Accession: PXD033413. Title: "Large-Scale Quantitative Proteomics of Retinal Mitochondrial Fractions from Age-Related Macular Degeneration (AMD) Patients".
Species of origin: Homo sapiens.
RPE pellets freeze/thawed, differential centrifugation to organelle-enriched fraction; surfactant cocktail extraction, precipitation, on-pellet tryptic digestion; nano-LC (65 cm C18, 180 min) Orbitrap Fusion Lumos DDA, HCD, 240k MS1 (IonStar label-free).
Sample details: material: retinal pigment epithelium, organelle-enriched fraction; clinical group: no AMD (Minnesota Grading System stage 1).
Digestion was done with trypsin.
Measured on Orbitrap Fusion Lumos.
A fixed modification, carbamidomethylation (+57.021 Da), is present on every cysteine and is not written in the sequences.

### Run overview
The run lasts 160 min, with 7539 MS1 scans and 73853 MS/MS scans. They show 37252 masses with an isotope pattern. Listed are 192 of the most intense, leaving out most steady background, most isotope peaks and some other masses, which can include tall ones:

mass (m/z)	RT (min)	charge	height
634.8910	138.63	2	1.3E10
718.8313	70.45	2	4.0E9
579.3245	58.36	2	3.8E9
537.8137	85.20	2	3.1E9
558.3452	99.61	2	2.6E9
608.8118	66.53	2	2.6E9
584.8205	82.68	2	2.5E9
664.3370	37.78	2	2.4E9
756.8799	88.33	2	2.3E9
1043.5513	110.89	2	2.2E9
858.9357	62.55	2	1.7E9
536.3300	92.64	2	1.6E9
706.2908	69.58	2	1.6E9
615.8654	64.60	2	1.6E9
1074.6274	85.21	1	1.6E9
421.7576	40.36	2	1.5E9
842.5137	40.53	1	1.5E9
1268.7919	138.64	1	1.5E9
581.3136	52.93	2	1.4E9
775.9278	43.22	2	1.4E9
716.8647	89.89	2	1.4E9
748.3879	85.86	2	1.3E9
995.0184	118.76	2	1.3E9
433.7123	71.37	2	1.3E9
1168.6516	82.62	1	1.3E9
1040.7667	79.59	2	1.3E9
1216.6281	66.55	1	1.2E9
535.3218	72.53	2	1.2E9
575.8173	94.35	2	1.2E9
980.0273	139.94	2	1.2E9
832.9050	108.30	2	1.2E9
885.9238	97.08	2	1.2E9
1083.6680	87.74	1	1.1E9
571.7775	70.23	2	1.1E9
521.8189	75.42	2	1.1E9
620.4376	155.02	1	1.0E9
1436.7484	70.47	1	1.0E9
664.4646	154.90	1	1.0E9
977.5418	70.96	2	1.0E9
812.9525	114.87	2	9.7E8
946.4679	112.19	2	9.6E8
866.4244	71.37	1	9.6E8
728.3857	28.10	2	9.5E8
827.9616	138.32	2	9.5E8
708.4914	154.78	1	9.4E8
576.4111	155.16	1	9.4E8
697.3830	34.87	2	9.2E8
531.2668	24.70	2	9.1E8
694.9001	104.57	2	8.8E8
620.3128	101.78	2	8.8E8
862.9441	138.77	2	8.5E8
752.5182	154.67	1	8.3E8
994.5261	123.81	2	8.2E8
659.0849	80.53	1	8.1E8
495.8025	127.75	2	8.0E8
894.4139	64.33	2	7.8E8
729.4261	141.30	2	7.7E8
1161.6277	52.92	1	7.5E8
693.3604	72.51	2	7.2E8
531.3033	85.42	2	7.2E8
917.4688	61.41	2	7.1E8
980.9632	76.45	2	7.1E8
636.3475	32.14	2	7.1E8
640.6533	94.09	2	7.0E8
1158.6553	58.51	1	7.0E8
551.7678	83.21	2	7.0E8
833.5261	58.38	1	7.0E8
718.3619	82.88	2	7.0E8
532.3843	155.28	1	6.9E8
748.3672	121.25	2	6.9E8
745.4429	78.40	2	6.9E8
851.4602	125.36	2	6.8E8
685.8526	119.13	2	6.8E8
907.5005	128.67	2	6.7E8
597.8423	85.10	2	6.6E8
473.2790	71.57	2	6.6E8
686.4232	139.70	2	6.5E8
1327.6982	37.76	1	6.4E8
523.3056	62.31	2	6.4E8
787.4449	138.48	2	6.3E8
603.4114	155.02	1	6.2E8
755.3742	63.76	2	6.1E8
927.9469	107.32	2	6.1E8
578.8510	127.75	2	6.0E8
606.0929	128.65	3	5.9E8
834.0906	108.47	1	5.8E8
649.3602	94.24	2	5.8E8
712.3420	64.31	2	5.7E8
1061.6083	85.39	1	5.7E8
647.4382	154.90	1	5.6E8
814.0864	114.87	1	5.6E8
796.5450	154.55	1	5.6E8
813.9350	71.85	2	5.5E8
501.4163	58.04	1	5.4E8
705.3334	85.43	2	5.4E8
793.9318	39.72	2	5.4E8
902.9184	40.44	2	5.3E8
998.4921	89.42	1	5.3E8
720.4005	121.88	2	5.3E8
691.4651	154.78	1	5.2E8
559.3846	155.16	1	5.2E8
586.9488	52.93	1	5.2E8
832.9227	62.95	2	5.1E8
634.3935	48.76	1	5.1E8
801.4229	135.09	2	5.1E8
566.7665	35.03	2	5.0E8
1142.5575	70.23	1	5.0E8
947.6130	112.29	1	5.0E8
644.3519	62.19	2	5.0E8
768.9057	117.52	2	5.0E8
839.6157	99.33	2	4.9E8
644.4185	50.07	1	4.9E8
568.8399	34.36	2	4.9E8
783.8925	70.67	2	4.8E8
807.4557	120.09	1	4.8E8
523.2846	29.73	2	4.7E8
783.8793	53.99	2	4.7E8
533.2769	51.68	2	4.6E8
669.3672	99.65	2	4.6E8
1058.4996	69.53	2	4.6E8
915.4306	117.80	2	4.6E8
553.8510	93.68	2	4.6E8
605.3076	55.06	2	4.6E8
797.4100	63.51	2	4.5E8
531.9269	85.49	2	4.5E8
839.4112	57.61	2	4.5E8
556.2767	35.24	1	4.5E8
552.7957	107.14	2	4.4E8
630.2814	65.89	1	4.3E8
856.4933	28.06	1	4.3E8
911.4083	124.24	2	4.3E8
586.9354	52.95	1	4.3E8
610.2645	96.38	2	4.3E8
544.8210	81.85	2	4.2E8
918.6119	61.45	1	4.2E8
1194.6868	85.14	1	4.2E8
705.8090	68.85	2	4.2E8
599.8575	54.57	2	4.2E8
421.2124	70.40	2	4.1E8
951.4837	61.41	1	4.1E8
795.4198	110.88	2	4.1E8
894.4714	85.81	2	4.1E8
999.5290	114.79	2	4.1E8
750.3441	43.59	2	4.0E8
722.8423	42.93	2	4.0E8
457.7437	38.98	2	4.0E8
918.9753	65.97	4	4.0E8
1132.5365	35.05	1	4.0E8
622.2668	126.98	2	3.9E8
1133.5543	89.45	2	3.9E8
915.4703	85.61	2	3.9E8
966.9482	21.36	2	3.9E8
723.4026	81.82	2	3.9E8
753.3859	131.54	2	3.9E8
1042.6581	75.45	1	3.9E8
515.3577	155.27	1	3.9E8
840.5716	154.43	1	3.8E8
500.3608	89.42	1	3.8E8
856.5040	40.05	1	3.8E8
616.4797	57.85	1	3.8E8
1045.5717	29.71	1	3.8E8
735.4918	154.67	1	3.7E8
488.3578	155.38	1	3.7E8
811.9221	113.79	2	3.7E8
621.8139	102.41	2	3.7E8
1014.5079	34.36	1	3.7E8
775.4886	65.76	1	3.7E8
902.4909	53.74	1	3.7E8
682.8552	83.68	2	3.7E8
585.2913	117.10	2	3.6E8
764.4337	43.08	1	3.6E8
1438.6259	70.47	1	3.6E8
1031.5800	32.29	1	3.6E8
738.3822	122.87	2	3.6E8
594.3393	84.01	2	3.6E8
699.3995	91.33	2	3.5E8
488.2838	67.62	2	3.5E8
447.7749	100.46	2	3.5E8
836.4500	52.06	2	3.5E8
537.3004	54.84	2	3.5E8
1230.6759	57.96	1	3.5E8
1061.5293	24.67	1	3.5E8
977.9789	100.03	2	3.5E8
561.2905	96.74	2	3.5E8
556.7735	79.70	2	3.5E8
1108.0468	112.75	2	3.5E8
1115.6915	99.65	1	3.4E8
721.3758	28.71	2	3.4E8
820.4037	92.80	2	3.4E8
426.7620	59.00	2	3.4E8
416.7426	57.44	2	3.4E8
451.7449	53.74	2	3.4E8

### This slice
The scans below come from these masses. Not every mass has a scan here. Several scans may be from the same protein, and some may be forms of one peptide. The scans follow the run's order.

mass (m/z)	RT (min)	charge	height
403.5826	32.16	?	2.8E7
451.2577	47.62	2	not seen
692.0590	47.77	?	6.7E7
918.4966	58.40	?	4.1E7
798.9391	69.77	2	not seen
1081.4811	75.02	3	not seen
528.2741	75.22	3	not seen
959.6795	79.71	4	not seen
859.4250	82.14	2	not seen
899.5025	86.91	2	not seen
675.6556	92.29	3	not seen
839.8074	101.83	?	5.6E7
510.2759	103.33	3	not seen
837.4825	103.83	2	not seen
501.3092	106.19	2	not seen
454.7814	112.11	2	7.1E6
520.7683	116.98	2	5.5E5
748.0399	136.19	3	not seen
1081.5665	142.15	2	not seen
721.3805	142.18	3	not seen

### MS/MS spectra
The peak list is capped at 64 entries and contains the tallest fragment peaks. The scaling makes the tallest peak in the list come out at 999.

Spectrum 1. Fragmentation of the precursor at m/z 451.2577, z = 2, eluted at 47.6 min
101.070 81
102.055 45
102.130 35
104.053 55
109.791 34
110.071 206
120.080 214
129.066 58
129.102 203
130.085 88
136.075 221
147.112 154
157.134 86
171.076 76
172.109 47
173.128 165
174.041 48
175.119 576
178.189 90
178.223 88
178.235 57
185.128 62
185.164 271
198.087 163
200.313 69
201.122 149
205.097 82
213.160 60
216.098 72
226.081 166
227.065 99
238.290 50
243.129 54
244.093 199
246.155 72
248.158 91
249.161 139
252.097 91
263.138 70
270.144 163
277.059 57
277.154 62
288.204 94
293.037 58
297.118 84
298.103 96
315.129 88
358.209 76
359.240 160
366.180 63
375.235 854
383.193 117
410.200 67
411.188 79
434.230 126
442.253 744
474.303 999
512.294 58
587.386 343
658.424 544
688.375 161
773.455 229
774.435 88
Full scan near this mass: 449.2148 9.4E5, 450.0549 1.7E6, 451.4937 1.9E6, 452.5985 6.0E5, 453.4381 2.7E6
First choice: QDALVSLR
Match probability: 99%
From: Protein RUFY3 (RUFY3, Q7L099)
Matched peaks:
  101.070 a1
  157.134 int AL-CO
  173.128 int SL-CO
  175.119 y1
  185.128 int AL
  185.164 int LV-CO
  201.122 int SL
  213.160 int LV
  216.098 a2
  226.081 b2-H2O
  227.065 b2-NH3
  244.093 b2
  288.204 y2
  297.118 b3-H2O
  298.103 b3-NH3
  315.129 b3
  358.209 y3-NH3
  375.235 y3
  410.200 b4-H2O
  411.188 b4-NH3
  442.253 precursor-H2O++
  474.303 y4
  587.386 y5
  658.424 y6
  773.455 y7

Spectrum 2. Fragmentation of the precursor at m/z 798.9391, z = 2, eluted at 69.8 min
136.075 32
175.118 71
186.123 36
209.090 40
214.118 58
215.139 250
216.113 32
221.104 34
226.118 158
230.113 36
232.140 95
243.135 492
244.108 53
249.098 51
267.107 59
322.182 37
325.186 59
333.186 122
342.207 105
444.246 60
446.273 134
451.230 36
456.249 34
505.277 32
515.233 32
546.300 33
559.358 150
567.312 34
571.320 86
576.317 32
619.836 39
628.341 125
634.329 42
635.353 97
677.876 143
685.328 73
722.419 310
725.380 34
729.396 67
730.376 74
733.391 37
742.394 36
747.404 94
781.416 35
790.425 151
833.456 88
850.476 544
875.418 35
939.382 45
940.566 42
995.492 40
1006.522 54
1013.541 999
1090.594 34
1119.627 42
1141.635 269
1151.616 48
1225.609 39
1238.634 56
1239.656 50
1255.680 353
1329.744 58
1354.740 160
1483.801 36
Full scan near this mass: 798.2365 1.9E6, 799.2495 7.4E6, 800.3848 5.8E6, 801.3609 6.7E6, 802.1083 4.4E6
First choice: LEVNKYQYLLTGR
Match probability: 99%
From: Metalloproteinase inhibitor 3 (TIMP3, P35625)
Matched peaks:
  136.075 imm. Y
  175.118 y1
  186.123 int VN-CO
  214.118 int VN
  215.139 a2
  232.140 y2
  243.135 b2
  333.186 y3
  342.207 b3
  446.273 y4
  456.249 b4
  505.277 int VNKY
  559.358 y5
  567.312 b5-NH3
  571.320 y9++
  576.317 b9++
  619.836 y10-NH3++
  628.341 y10++
  677.876 y11++
  722.419 y6
  729.396 b6-H2O
  730.376 b6-NH3
  733.391 y12-H2O++
  742.394 y12++
  747.404 b6
  790.425 precursor-NH3++
  833.456 y7-NH3
  850.476 y7
  1013.541 y8
  1141.635 y9
  1151.616 b9
  1238.634 y10-NH3
  1255.680 y10
  1354.740 y11
  1483.801 y12

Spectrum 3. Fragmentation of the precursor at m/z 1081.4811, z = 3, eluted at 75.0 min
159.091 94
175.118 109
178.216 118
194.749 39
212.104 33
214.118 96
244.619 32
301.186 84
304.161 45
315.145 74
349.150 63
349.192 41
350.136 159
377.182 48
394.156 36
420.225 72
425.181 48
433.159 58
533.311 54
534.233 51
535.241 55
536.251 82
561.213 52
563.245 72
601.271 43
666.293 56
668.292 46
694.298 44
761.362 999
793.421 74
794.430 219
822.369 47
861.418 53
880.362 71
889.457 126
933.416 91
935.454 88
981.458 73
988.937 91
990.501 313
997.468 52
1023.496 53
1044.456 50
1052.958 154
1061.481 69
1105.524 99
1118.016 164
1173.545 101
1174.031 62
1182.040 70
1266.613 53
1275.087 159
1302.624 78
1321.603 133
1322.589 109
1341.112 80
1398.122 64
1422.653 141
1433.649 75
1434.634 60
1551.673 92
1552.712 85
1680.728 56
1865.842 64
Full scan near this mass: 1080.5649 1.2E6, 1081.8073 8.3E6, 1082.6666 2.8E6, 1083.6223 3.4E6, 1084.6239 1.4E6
First choice: GGVYADMWQLQQGQEETSEDTKPQTMER
Match probability: 99%
From: ATP-binding cassette sub-family B member 6 (ABCB6, Q9NP58)
Matched peaks:
  159.091 imm. W
  175.118 y1
  214.118 b3
  304.161 y2
  315.145 int WQ
  350.136 int YAD
  377.182 b4
  433.159 int TSED
  536.251 y4
  561.213 int DMWQ
  563.245 b6
  666.293 a7
  694.298 b7
  761.362 y6
  880.362 b8
  889.457 y7
  933.416 y16++
  988.937 y17-NH3++
  990.501 y8
  1052.958 y18-NH3++
  1061.481 y18++
  1105.524 y9
  1118.016 y19++
  1173.545 y20-NH3++
  1182.040 y20++
  1275.087 y21++
  1321.603 y11
  1398.122 y23++
  1422.653 y12
  1433.649 y24++
  1434.634 b13
  1551.673 y13
  1680.728 y14
  1865.842 y16

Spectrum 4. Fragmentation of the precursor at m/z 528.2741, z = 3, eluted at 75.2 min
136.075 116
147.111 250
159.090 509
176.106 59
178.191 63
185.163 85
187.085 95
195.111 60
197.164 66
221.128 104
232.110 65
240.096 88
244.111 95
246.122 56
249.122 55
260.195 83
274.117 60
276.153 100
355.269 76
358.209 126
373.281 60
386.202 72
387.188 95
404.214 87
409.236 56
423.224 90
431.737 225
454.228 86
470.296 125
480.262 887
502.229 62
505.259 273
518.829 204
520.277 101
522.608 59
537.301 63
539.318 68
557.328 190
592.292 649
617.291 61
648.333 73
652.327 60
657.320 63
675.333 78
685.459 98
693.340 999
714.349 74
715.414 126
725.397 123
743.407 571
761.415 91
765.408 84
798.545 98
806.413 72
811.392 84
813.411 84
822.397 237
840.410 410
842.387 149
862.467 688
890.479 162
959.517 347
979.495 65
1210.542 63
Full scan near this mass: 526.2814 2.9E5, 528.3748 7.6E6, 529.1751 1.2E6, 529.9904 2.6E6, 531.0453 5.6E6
First choice: KLLDSWFTSTQEK
Match probability: 99%
From: Protein jagunal homolog 1 (JAGN1, Q8N5M9)
Matched peaks:
  147.111 y1
  159.090 imm. W
  221.128 int FT-CO
  246.122 int SW-CO
  249.122 int FT
  274.117 int SW
  276.153 y2
  355.269 b3
  386.202 y3-H2O
  387.188 y3-NH3
  404.214 y3
  470.296 b4
  502.229 int LDSW
  505.259 y4
  539.318 b5-H2O
  557.328 b5
  592.292 y5
  675.333 y6-H2O
  693.340 y6
  715.414 a6
  725.397 b6-H2O
  743.407 b6
  822.397 y7-H2O
  840.410 y7
  890.479 b7
  1210.542 y10-H2O

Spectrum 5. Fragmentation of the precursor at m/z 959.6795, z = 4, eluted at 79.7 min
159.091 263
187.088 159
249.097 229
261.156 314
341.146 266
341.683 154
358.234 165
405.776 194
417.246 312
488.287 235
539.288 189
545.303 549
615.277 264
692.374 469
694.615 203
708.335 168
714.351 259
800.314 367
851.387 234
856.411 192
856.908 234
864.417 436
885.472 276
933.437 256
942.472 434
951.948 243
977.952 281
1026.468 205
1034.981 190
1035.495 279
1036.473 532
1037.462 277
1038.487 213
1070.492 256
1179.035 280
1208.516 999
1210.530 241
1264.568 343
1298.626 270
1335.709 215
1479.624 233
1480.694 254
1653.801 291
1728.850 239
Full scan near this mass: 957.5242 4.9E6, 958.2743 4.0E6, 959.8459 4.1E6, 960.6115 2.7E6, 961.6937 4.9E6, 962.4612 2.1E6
First choice: WPDVARPPFNPHGGAEPGADSAEGDVGDGDGDFGAGVNK as its M+1 isotope
Match probability: 90%
From: Matrix metalloproteinase-15 (MMP15, P51511)
Matched peaks:
  159.091 imm. W
  261.156 y2
  341.146 int PGAD
  417.246 y4
  488.287 y5
  545.303 y6
  692.374 y7
  708.335 b6-NH3
  856.411 b16-NH3++
  856.908 b16-NH3++ isotope
  864.417 y9
  933.437 b18-NH3++
  1026.468 b20-NH3++
  1034.981 b20++
  1036.473 y11
  1037.462 y33+++
  1208.516 y13
  1264.568 b25++
  1479.624 y16
  1728.850 b16

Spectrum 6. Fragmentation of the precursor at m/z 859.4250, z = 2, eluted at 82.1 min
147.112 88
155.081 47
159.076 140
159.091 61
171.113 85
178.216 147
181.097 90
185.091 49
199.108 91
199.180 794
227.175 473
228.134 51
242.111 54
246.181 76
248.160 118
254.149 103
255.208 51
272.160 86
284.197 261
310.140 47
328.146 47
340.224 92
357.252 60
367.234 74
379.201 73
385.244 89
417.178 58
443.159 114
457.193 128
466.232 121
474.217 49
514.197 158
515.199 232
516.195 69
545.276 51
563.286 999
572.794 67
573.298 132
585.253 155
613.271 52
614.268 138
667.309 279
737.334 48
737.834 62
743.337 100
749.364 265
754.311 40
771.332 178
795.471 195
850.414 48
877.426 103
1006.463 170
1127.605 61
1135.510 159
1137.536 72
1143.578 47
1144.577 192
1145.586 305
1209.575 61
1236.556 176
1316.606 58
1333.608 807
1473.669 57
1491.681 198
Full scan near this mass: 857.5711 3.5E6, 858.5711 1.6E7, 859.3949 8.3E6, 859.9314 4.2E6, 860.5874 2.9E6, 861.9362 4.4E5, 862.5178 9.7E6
First choice: LLGTPTEEQWPSMTK
Match probability: 99%
From: Cyclin-dependent kinase 5 (CDK5, Q00535)
Matched peaks:
  147.112 y1
  159.076 int GT
  159.091 imm. W
  171.113 int LG
  181.097 int TP-H2O
  185.091 int PS
  199.108 int TP
  199.180 a2
  227.175 b2
  248.160 y2
  254.149 int LGT-H2O
  272.160 int LGT
  284.197 b3
  357.252 a4
  367.234 b4-H2O
  379.201 y3
  385.244 b4
  417.178 int PSMT
  457.193 int PTEE
  466.232 y4
  545.276 y5-H2O
  563.286 y5
  585.253 int PTEEQ
  667.309 y11++
  737.334 y13-H2O++
  737.834 y13-NH3++
  749.364 y6
  771.332 int PTEEQW
  850.414 precursor-H2O++
  877.426 y7
  1006.463 y8
  1135.510 y9
  1236.556 y10
  1333.608 y11
  1473.669 y13-H2O
  1491.681 y13

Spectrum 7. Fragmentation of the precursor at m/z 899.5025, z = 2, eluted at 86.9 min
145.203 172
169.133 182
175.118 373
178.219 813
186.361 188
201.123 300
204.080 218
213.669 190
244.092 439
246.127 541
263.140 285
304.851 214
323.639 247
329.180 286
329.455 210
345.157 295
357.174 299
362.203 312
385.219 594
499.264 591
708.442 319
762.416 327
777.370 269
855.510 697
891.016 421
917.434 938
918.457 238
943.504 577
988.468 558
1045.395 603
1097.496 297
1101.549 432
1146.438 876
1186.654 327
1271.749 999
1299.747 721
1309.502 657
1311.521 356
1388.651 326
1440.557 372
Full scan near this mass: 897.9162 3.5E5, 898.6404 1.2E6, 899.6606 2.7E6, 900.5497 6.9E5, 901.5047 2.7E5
First choice: IRDPILFPSFIHSQK
Match probability: 99%
From: Catalase (CAT, P04040)
Matched peaks:
  362.203 y3
  385.219 b3
  499.264 y4
  708.442 b6
  762.416 b13++
  855.510 b7
  943.504 y8
  1186.654 b10
  1271.749 a11
  1299.747 b11

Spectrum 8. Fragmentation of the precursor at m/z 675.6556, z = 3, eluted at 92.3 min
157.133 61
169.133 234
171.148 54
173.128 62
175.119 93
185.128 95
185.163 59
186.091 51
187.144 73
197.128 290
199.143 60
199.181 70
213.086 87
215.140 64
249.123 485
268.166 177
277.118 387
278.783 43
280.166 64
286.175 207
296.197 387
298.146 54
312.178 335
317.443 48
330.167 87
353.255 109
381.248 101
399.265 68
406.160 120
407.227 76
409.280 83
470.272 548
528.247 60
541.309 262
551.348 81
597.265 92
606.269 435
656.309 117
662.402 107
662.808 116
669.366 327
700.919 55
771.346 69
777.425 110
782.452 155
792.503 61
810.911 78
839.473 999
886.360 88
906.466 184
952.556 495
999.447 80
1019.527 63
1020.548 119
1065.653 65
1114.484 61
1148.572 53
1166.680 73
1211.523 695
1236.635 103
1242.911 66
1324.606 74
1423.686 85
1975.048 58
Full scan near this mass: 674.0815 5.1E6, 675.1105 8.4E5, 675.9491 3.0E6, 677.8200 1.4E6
First choice: FEEPVVLPDLDDQTDHR
Match probability: 99%
From: Neurogenic locus notch homolog protein 1 (NOTCH1, P46531)
Matched peaks:
  175.119 y1
  249.123 a2
  277.118 b2
  296.197 int PVV
  312.178 y2
  406.160 b3
  409.280 int PVVL
  528.247 y4
  597.265 y10-H2O++
  606.269 y10++
  656.309 y5
  662.808 y11++
  771.346 y6
  886.360 y7
  999.447 y8
  1114.484 y9
  1211.523 y10
  1236.635 b11-H2O
  1324.606 y11
  1423.686 y12
Likely co-fragmented peptide: LATLLGLQAPPTR/2 at m/z 675.91, with b2 185.128, b3 286.175, y4 470.272, y5 541.309, y6 669.366, y7 782.452, y8 839.473, y9 952.556, y11 1166.680

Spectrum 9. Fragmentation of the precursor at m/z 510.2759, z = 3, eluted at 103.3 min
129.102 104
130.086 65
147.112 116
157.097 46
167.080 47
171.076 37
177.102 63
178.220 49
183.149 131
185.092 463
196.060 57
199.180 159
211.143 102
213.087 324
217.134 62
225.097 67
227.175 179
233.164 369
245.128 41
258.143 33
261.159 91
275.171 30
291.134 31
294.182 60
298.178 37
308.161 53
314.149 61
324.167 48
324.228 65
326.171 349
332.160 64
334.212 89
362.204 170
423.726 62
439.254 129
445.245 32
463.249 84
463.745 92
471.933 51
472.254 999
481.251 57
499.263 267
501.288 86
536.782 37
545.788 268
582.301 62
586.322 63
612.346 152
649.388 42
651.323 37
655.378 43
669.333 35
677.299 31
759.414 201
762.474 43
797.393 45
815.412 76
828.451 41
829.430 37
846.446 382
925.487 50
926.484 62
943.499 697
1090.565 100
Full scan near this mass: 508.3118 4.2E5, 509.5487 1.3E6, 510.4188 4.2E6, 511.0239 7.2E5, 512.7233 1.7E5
Compared with scan 7, this peptide measures about 269.18 Da lighter. The peaks in common include scan 7's y3, y4 and y8. Shifted by that mass: that scan's b6 to 439.254 (b4 here), b7 to 586.322 (b5 here).
First choice: DPILFPSFIHSQK
Match probability: 99%
From: Catalase (CAT, P04040)
Matched peaks:
  129.102 y1-H2O
  130.086 y1-NH3
  147.112 y1
  183.149 int PI-CO
  185.092 a2
  199.180 int IL-CO
  211.143 int PI
  213.087 b2
  217.134 int FP-CO
  225.097 int HS
  227.175 int IL
  233.164 int LF-CO
  245.128 int FP
  258.143 y2-NH3
  261.159 int LF
  275.171 y2
  298.178 a3
  308.161 b3-H2O
  314.149 int FPS-H2O
  324.228 int PIL
  326.171 b3
  332.160 int FPS
  362.204 y3
  423.726 y7++
  439.254 b4
  445.245 int LFPS
  463.249 y8-H2O++
  463.745 y8-NH3++
  471.933 y12+++
  472.254 y8++
  481.251 y4-H2O
  499.263 y4
  536.782 y9-H2O++
  545.788 y9++
  582.301 int PSFIH
  586.322 b5
  612.346 y5
  655.378 int PILFPS
  669.333 int PSFIHS
  759.414 y6
  846.446 y7
  925.487 y8-H2O
  943.499 y8
  1090.565 y9

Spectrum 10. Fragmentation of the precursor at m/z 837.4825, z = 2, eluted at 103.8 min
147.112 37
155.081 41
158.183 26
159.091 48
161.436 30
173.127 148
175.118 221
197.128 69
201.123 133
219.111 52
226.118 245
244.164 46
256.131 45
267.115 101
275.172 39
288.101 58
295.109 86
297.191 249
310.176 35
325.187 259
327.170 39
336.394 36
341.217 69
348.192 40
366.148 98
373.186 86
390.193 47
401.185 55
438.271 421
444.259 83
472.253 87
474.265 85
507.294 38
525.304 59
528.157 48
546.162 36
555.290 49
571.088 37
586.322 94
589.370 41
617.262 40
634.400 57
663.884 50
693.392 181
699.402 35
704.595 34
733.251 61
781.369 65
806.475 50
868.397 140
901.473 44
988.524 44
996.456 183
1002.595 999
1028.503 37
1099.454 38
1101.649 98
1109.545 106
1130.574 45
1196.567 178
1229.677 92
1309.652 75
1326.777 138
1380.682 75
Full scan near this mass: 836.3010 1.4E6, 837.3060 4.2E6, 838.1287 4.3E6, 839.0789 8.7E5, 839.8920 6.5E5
First choice: TVFPGAVPVLPASPPPK
Match probability: 99%
From: Epidermal growth factor receptor substrate 15-like 1 (EPS15L1, Q9UBC2)
Matched peaks:
  147.112 y1
  155.081 int PG
  173.127 a2
  197.128 int VP
  201.123 b2
  226.118 int PGA
  244.164 y2
  325.187 int PGAV
  341.217 y3
  348.192 b3
  373.186 int FPGA
  438.271 y4
  507.294 y5-H2O
  525.304 y5
  555.290 b6-H2O
  663.884 y14++
  693.392 y7
  806.475 y8
  1002.595 y10
  1101.649 y11
  1326.777 y14

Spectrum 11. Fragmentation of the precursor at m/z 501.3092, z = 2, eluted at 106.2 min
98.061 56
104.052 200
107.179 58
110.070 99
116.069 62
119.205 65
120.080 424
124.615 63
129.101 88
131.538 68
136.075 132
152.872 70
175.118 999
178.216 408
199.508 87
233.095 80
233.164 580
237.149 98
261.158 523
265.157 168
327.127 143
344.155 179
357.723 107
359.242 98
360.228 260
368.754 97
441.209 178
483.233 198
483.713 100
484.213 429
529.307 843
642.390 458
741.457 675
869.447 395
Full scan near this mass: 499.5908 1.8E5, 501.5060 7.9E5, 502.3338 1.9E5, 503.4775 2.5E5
First choice: FLVLPSLGR
Match probability: 98%
From: Serine/threonine-protein kinase VRK3 (VRK3, Q8IV63)
Matched peaks:
  120.080 imm. F
  175.118 y1
  233.164 a2
  261.158 b2
  265.157 y5++
  360.228 b3
  529.307 y5
  642.390 y6
  741.457 y7

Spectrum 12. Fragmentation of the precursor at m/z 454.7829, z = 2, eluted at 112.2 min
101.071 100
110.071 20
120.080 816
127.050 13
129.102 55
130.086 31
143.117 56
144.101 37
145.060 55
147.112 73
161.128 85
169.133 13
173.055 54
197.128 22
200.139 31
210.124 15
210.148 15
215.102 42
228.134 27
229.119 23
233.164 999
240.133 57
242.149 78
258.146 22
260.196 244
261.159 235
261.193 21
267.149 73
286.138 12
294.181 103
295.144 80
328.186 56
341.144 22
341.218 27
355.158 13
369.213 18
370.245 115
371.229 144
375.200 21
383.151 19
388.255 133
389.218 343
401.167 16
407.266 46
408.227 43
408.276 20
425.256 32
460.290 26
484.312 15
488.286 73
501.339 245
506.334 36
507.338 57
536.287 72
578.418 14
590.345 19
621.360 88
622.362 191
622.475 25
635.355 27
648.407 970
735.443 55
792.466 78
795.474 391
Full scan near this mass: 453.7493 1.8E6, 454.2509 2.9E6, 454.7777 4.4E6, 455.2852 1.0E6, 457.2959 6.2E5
First choice: FLFQLLK
Match probability: 90%
From: Cyclin-dependent kinase 5 (CDK5, Q00535)
Matched peaks:
  101.071 imm. Q
  120.080 imm. F
  129.102 y1-H2O
  130.086 y1-NH3
  147.112 y1
  233.164 a2
  242.149 int QL
  260.196 y2
  261.159 b2
  389.218 int LFQ
  408.227 b3
  484.312 y4-NH3
  501.339 y4
  536.287 b4
  648.407 y5

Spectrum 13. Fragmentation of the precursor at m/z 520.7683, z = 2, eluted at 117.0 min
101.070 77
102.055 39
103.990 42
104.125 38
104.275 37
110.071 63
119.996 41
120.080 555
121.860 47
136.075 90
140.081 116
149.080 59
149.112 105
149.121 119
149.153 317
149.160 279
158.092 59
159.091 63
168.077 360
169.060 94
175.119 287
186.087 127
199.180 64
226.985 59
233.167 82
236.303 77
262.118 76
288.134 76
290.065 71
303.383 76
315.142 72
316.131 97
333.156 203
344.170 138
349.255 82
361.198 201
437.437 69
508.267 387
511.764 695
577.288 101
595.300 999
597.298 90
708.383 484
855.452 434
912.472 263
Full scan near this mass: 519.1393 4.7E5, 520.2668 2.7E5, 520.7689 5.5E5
First choice: QGFLSFWR
Match probability: 99%
From: ADP/ATP translocase 1 (SLC25A4, P12235)
Matched peaks:
  101.070 a1
  120.080 imm. F
  158.092 a2
  159.091 imm. W
  168.077 b2-H2O
  169.060 b2-NH3
  175.119 y1
  186.087 b2
  315.142 b3-H2O
  316.131 b3-NH3
  333.156 b3
  344.170 y2-NH3
  361.198 y2
  508.267 y3
  511.764 precursor-H2O++
  577.288 y4-H2O
  595.300 y4
  708.383 y5
  855.452 y6
  912.472 y7

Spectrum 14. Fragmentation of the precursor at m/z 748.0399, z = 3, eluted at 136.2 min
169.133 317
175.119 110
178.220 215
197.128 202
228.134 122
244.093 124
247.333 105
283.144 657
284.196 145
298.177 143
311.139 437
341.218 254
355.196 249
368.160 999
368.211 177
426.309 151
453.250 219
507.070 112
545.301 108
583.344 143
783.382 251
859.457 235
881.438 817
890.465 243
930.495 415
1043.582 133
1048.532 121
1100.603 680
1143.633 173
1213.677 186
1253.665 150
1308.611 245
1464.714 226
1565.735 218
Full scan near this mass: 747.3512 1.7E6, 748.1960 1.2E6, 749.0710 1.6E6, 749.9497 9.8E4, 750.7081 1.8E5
First choice: FYGIPVTGVLDEETKEWMK
Match probability: 90%
From: Matrix metalloproteinase-15 (MMP15, P51511)
Matched peaks:
  169.133 int PV-CO
  197.128 int PV
  283.144 a2
  298.177 int PVT
  311.139 b2
  355.196 int PVTG
  368.160 b3
  783.382 y13++
  881.438 y15++
  1308.611 y10
  1464.714 y12
  1565.735 y13
Likely co-fragmented peptide: LGLLGLANSLAIEGR/2 at m/z 748.94, with y1 175.119, b3 284.196, y5 545.301, y8 859.457, y9 930.495, y10 1043.582, y11 1100.603

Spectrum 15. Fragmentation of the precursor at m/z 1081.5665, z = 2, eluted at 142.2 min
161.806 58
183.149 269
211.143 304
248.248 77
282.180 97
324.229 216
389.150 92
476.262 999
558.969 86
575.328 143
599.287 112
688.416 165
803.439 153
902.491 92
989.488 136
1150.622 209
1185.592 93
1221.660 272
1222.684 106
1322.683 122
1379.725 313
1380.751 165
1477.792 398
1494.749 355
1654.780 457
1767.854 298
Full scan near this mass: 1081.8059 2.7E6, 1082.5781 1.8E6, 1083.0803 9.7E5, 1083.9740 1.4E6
First choice: LAPILCDGTATFVDLVPGFR
Match probability: 99%
From: Centromere/kinetochore protein zw10 homolog (ZW10, O43264)
Matched peaks:
  183.149 int PI-CO
  211.143 int PI
  282.180 b3
  324.229 int PIL
  389.150 int LCD
  476.262 y4
  575.328 y5
  599.287 int PILCD
  688.416 y6
  803.439 y7
  1150.622 y10
  1221.660 y11
  1379.725 y13
  1494.749 y14
  1654.780 y15
  1767.854 y16

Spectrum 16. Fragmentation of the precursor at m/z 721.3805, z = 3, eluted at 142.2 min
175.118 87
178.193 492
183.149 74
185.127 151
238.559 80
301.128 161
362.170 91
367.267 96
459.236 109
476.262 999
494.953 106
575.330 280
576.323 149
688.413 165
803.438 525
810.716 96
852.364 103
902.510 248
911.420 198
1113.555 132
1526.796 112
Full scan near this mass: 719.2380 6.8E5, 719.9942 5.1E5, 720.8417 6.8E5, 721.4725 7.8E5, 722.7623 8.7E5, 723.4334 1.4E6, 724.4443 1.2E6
Same neutral mass as scan 15, in a different charge state and at about the same time. Shared peaks include that scan's y4, y5, y6 and y7.
First choice: LAPILCDGTATFVDLVPGFR
Match probability: 90%
From: Centromere/kinetochore protein zw10 homolog (ZW10, O43264)
Matched peaks:
  175.118 y1
  185.127 b2
  362.170 int FVD
  459.236 y4-NH3
  476.262 y4
  575.330 y5
  688.413 y6
  803.438 y7
  902.510 y8
  1113.555 b11

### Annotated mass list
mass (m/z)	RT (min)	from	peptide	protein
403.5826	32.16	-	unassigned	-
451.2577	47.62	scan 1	QDALVSLR	RUFY3
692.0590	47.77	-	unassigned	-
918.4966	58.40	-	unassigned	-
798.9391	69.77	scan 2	LEVNKYQYLLTGR	TIMP3
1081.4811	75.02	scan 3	GGVYADMWQLQQGQEETSEDTKPQTMER	ABCB6
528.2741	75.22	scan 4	KLLDSWFTSTQEK	JAGN1
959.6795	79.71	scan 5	WPDVARPPFNPHGGAEPGADSAEGDVGDGDGDFGAGVNK as its M+1 isotope	MMP15
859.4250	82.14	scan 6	LLGTPTEEQWPSMTK	CDK5
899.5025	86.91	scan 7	IRDPILFPSFIHSQK	CAT
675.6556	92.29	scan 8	FEEPVVLPDLDDQTDHR	NOTCH1
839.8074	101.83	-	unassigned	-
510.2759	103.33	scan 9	DPILFPSFIHSQK	CAT
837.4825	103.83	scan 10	TVFPGAVPVLPASPPPK	EPS15L1
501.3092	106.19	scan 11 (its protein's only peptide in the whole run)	FLVLPSLGR	VRK3 (rests on one peptide)
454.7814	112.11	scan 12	FLFQLLK	CDK5
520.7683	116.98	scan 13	QGFLSFWR	SLC25A4
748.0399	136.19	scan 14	FYGIPVTGVLDEETKEWMK	MMP15
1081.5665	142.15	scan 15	LAPILCDGTATFVDLVPGFR	ZW10
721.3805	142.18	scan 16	LAPILCDGTATFVDLVPGFR	ZW10

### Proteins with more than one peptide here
- Scans 5 and 14: 2 peptides of Matrix metalloproteinase-15 (MMP15, P51511). These scans cover residues 89-107 and 569-607 of its 669 residues.
- Scans 6 and 12: 2 peptides of Cyclin-dependent kinase 5 (CDK5, Q00535). These scans cover residues 106-112 and 218-232 of its 292 residues.
- Scans 7 and 9: 2 peptides of Catalase (CAT, P04040). These scans cover residues 155-169 of its 527 residues.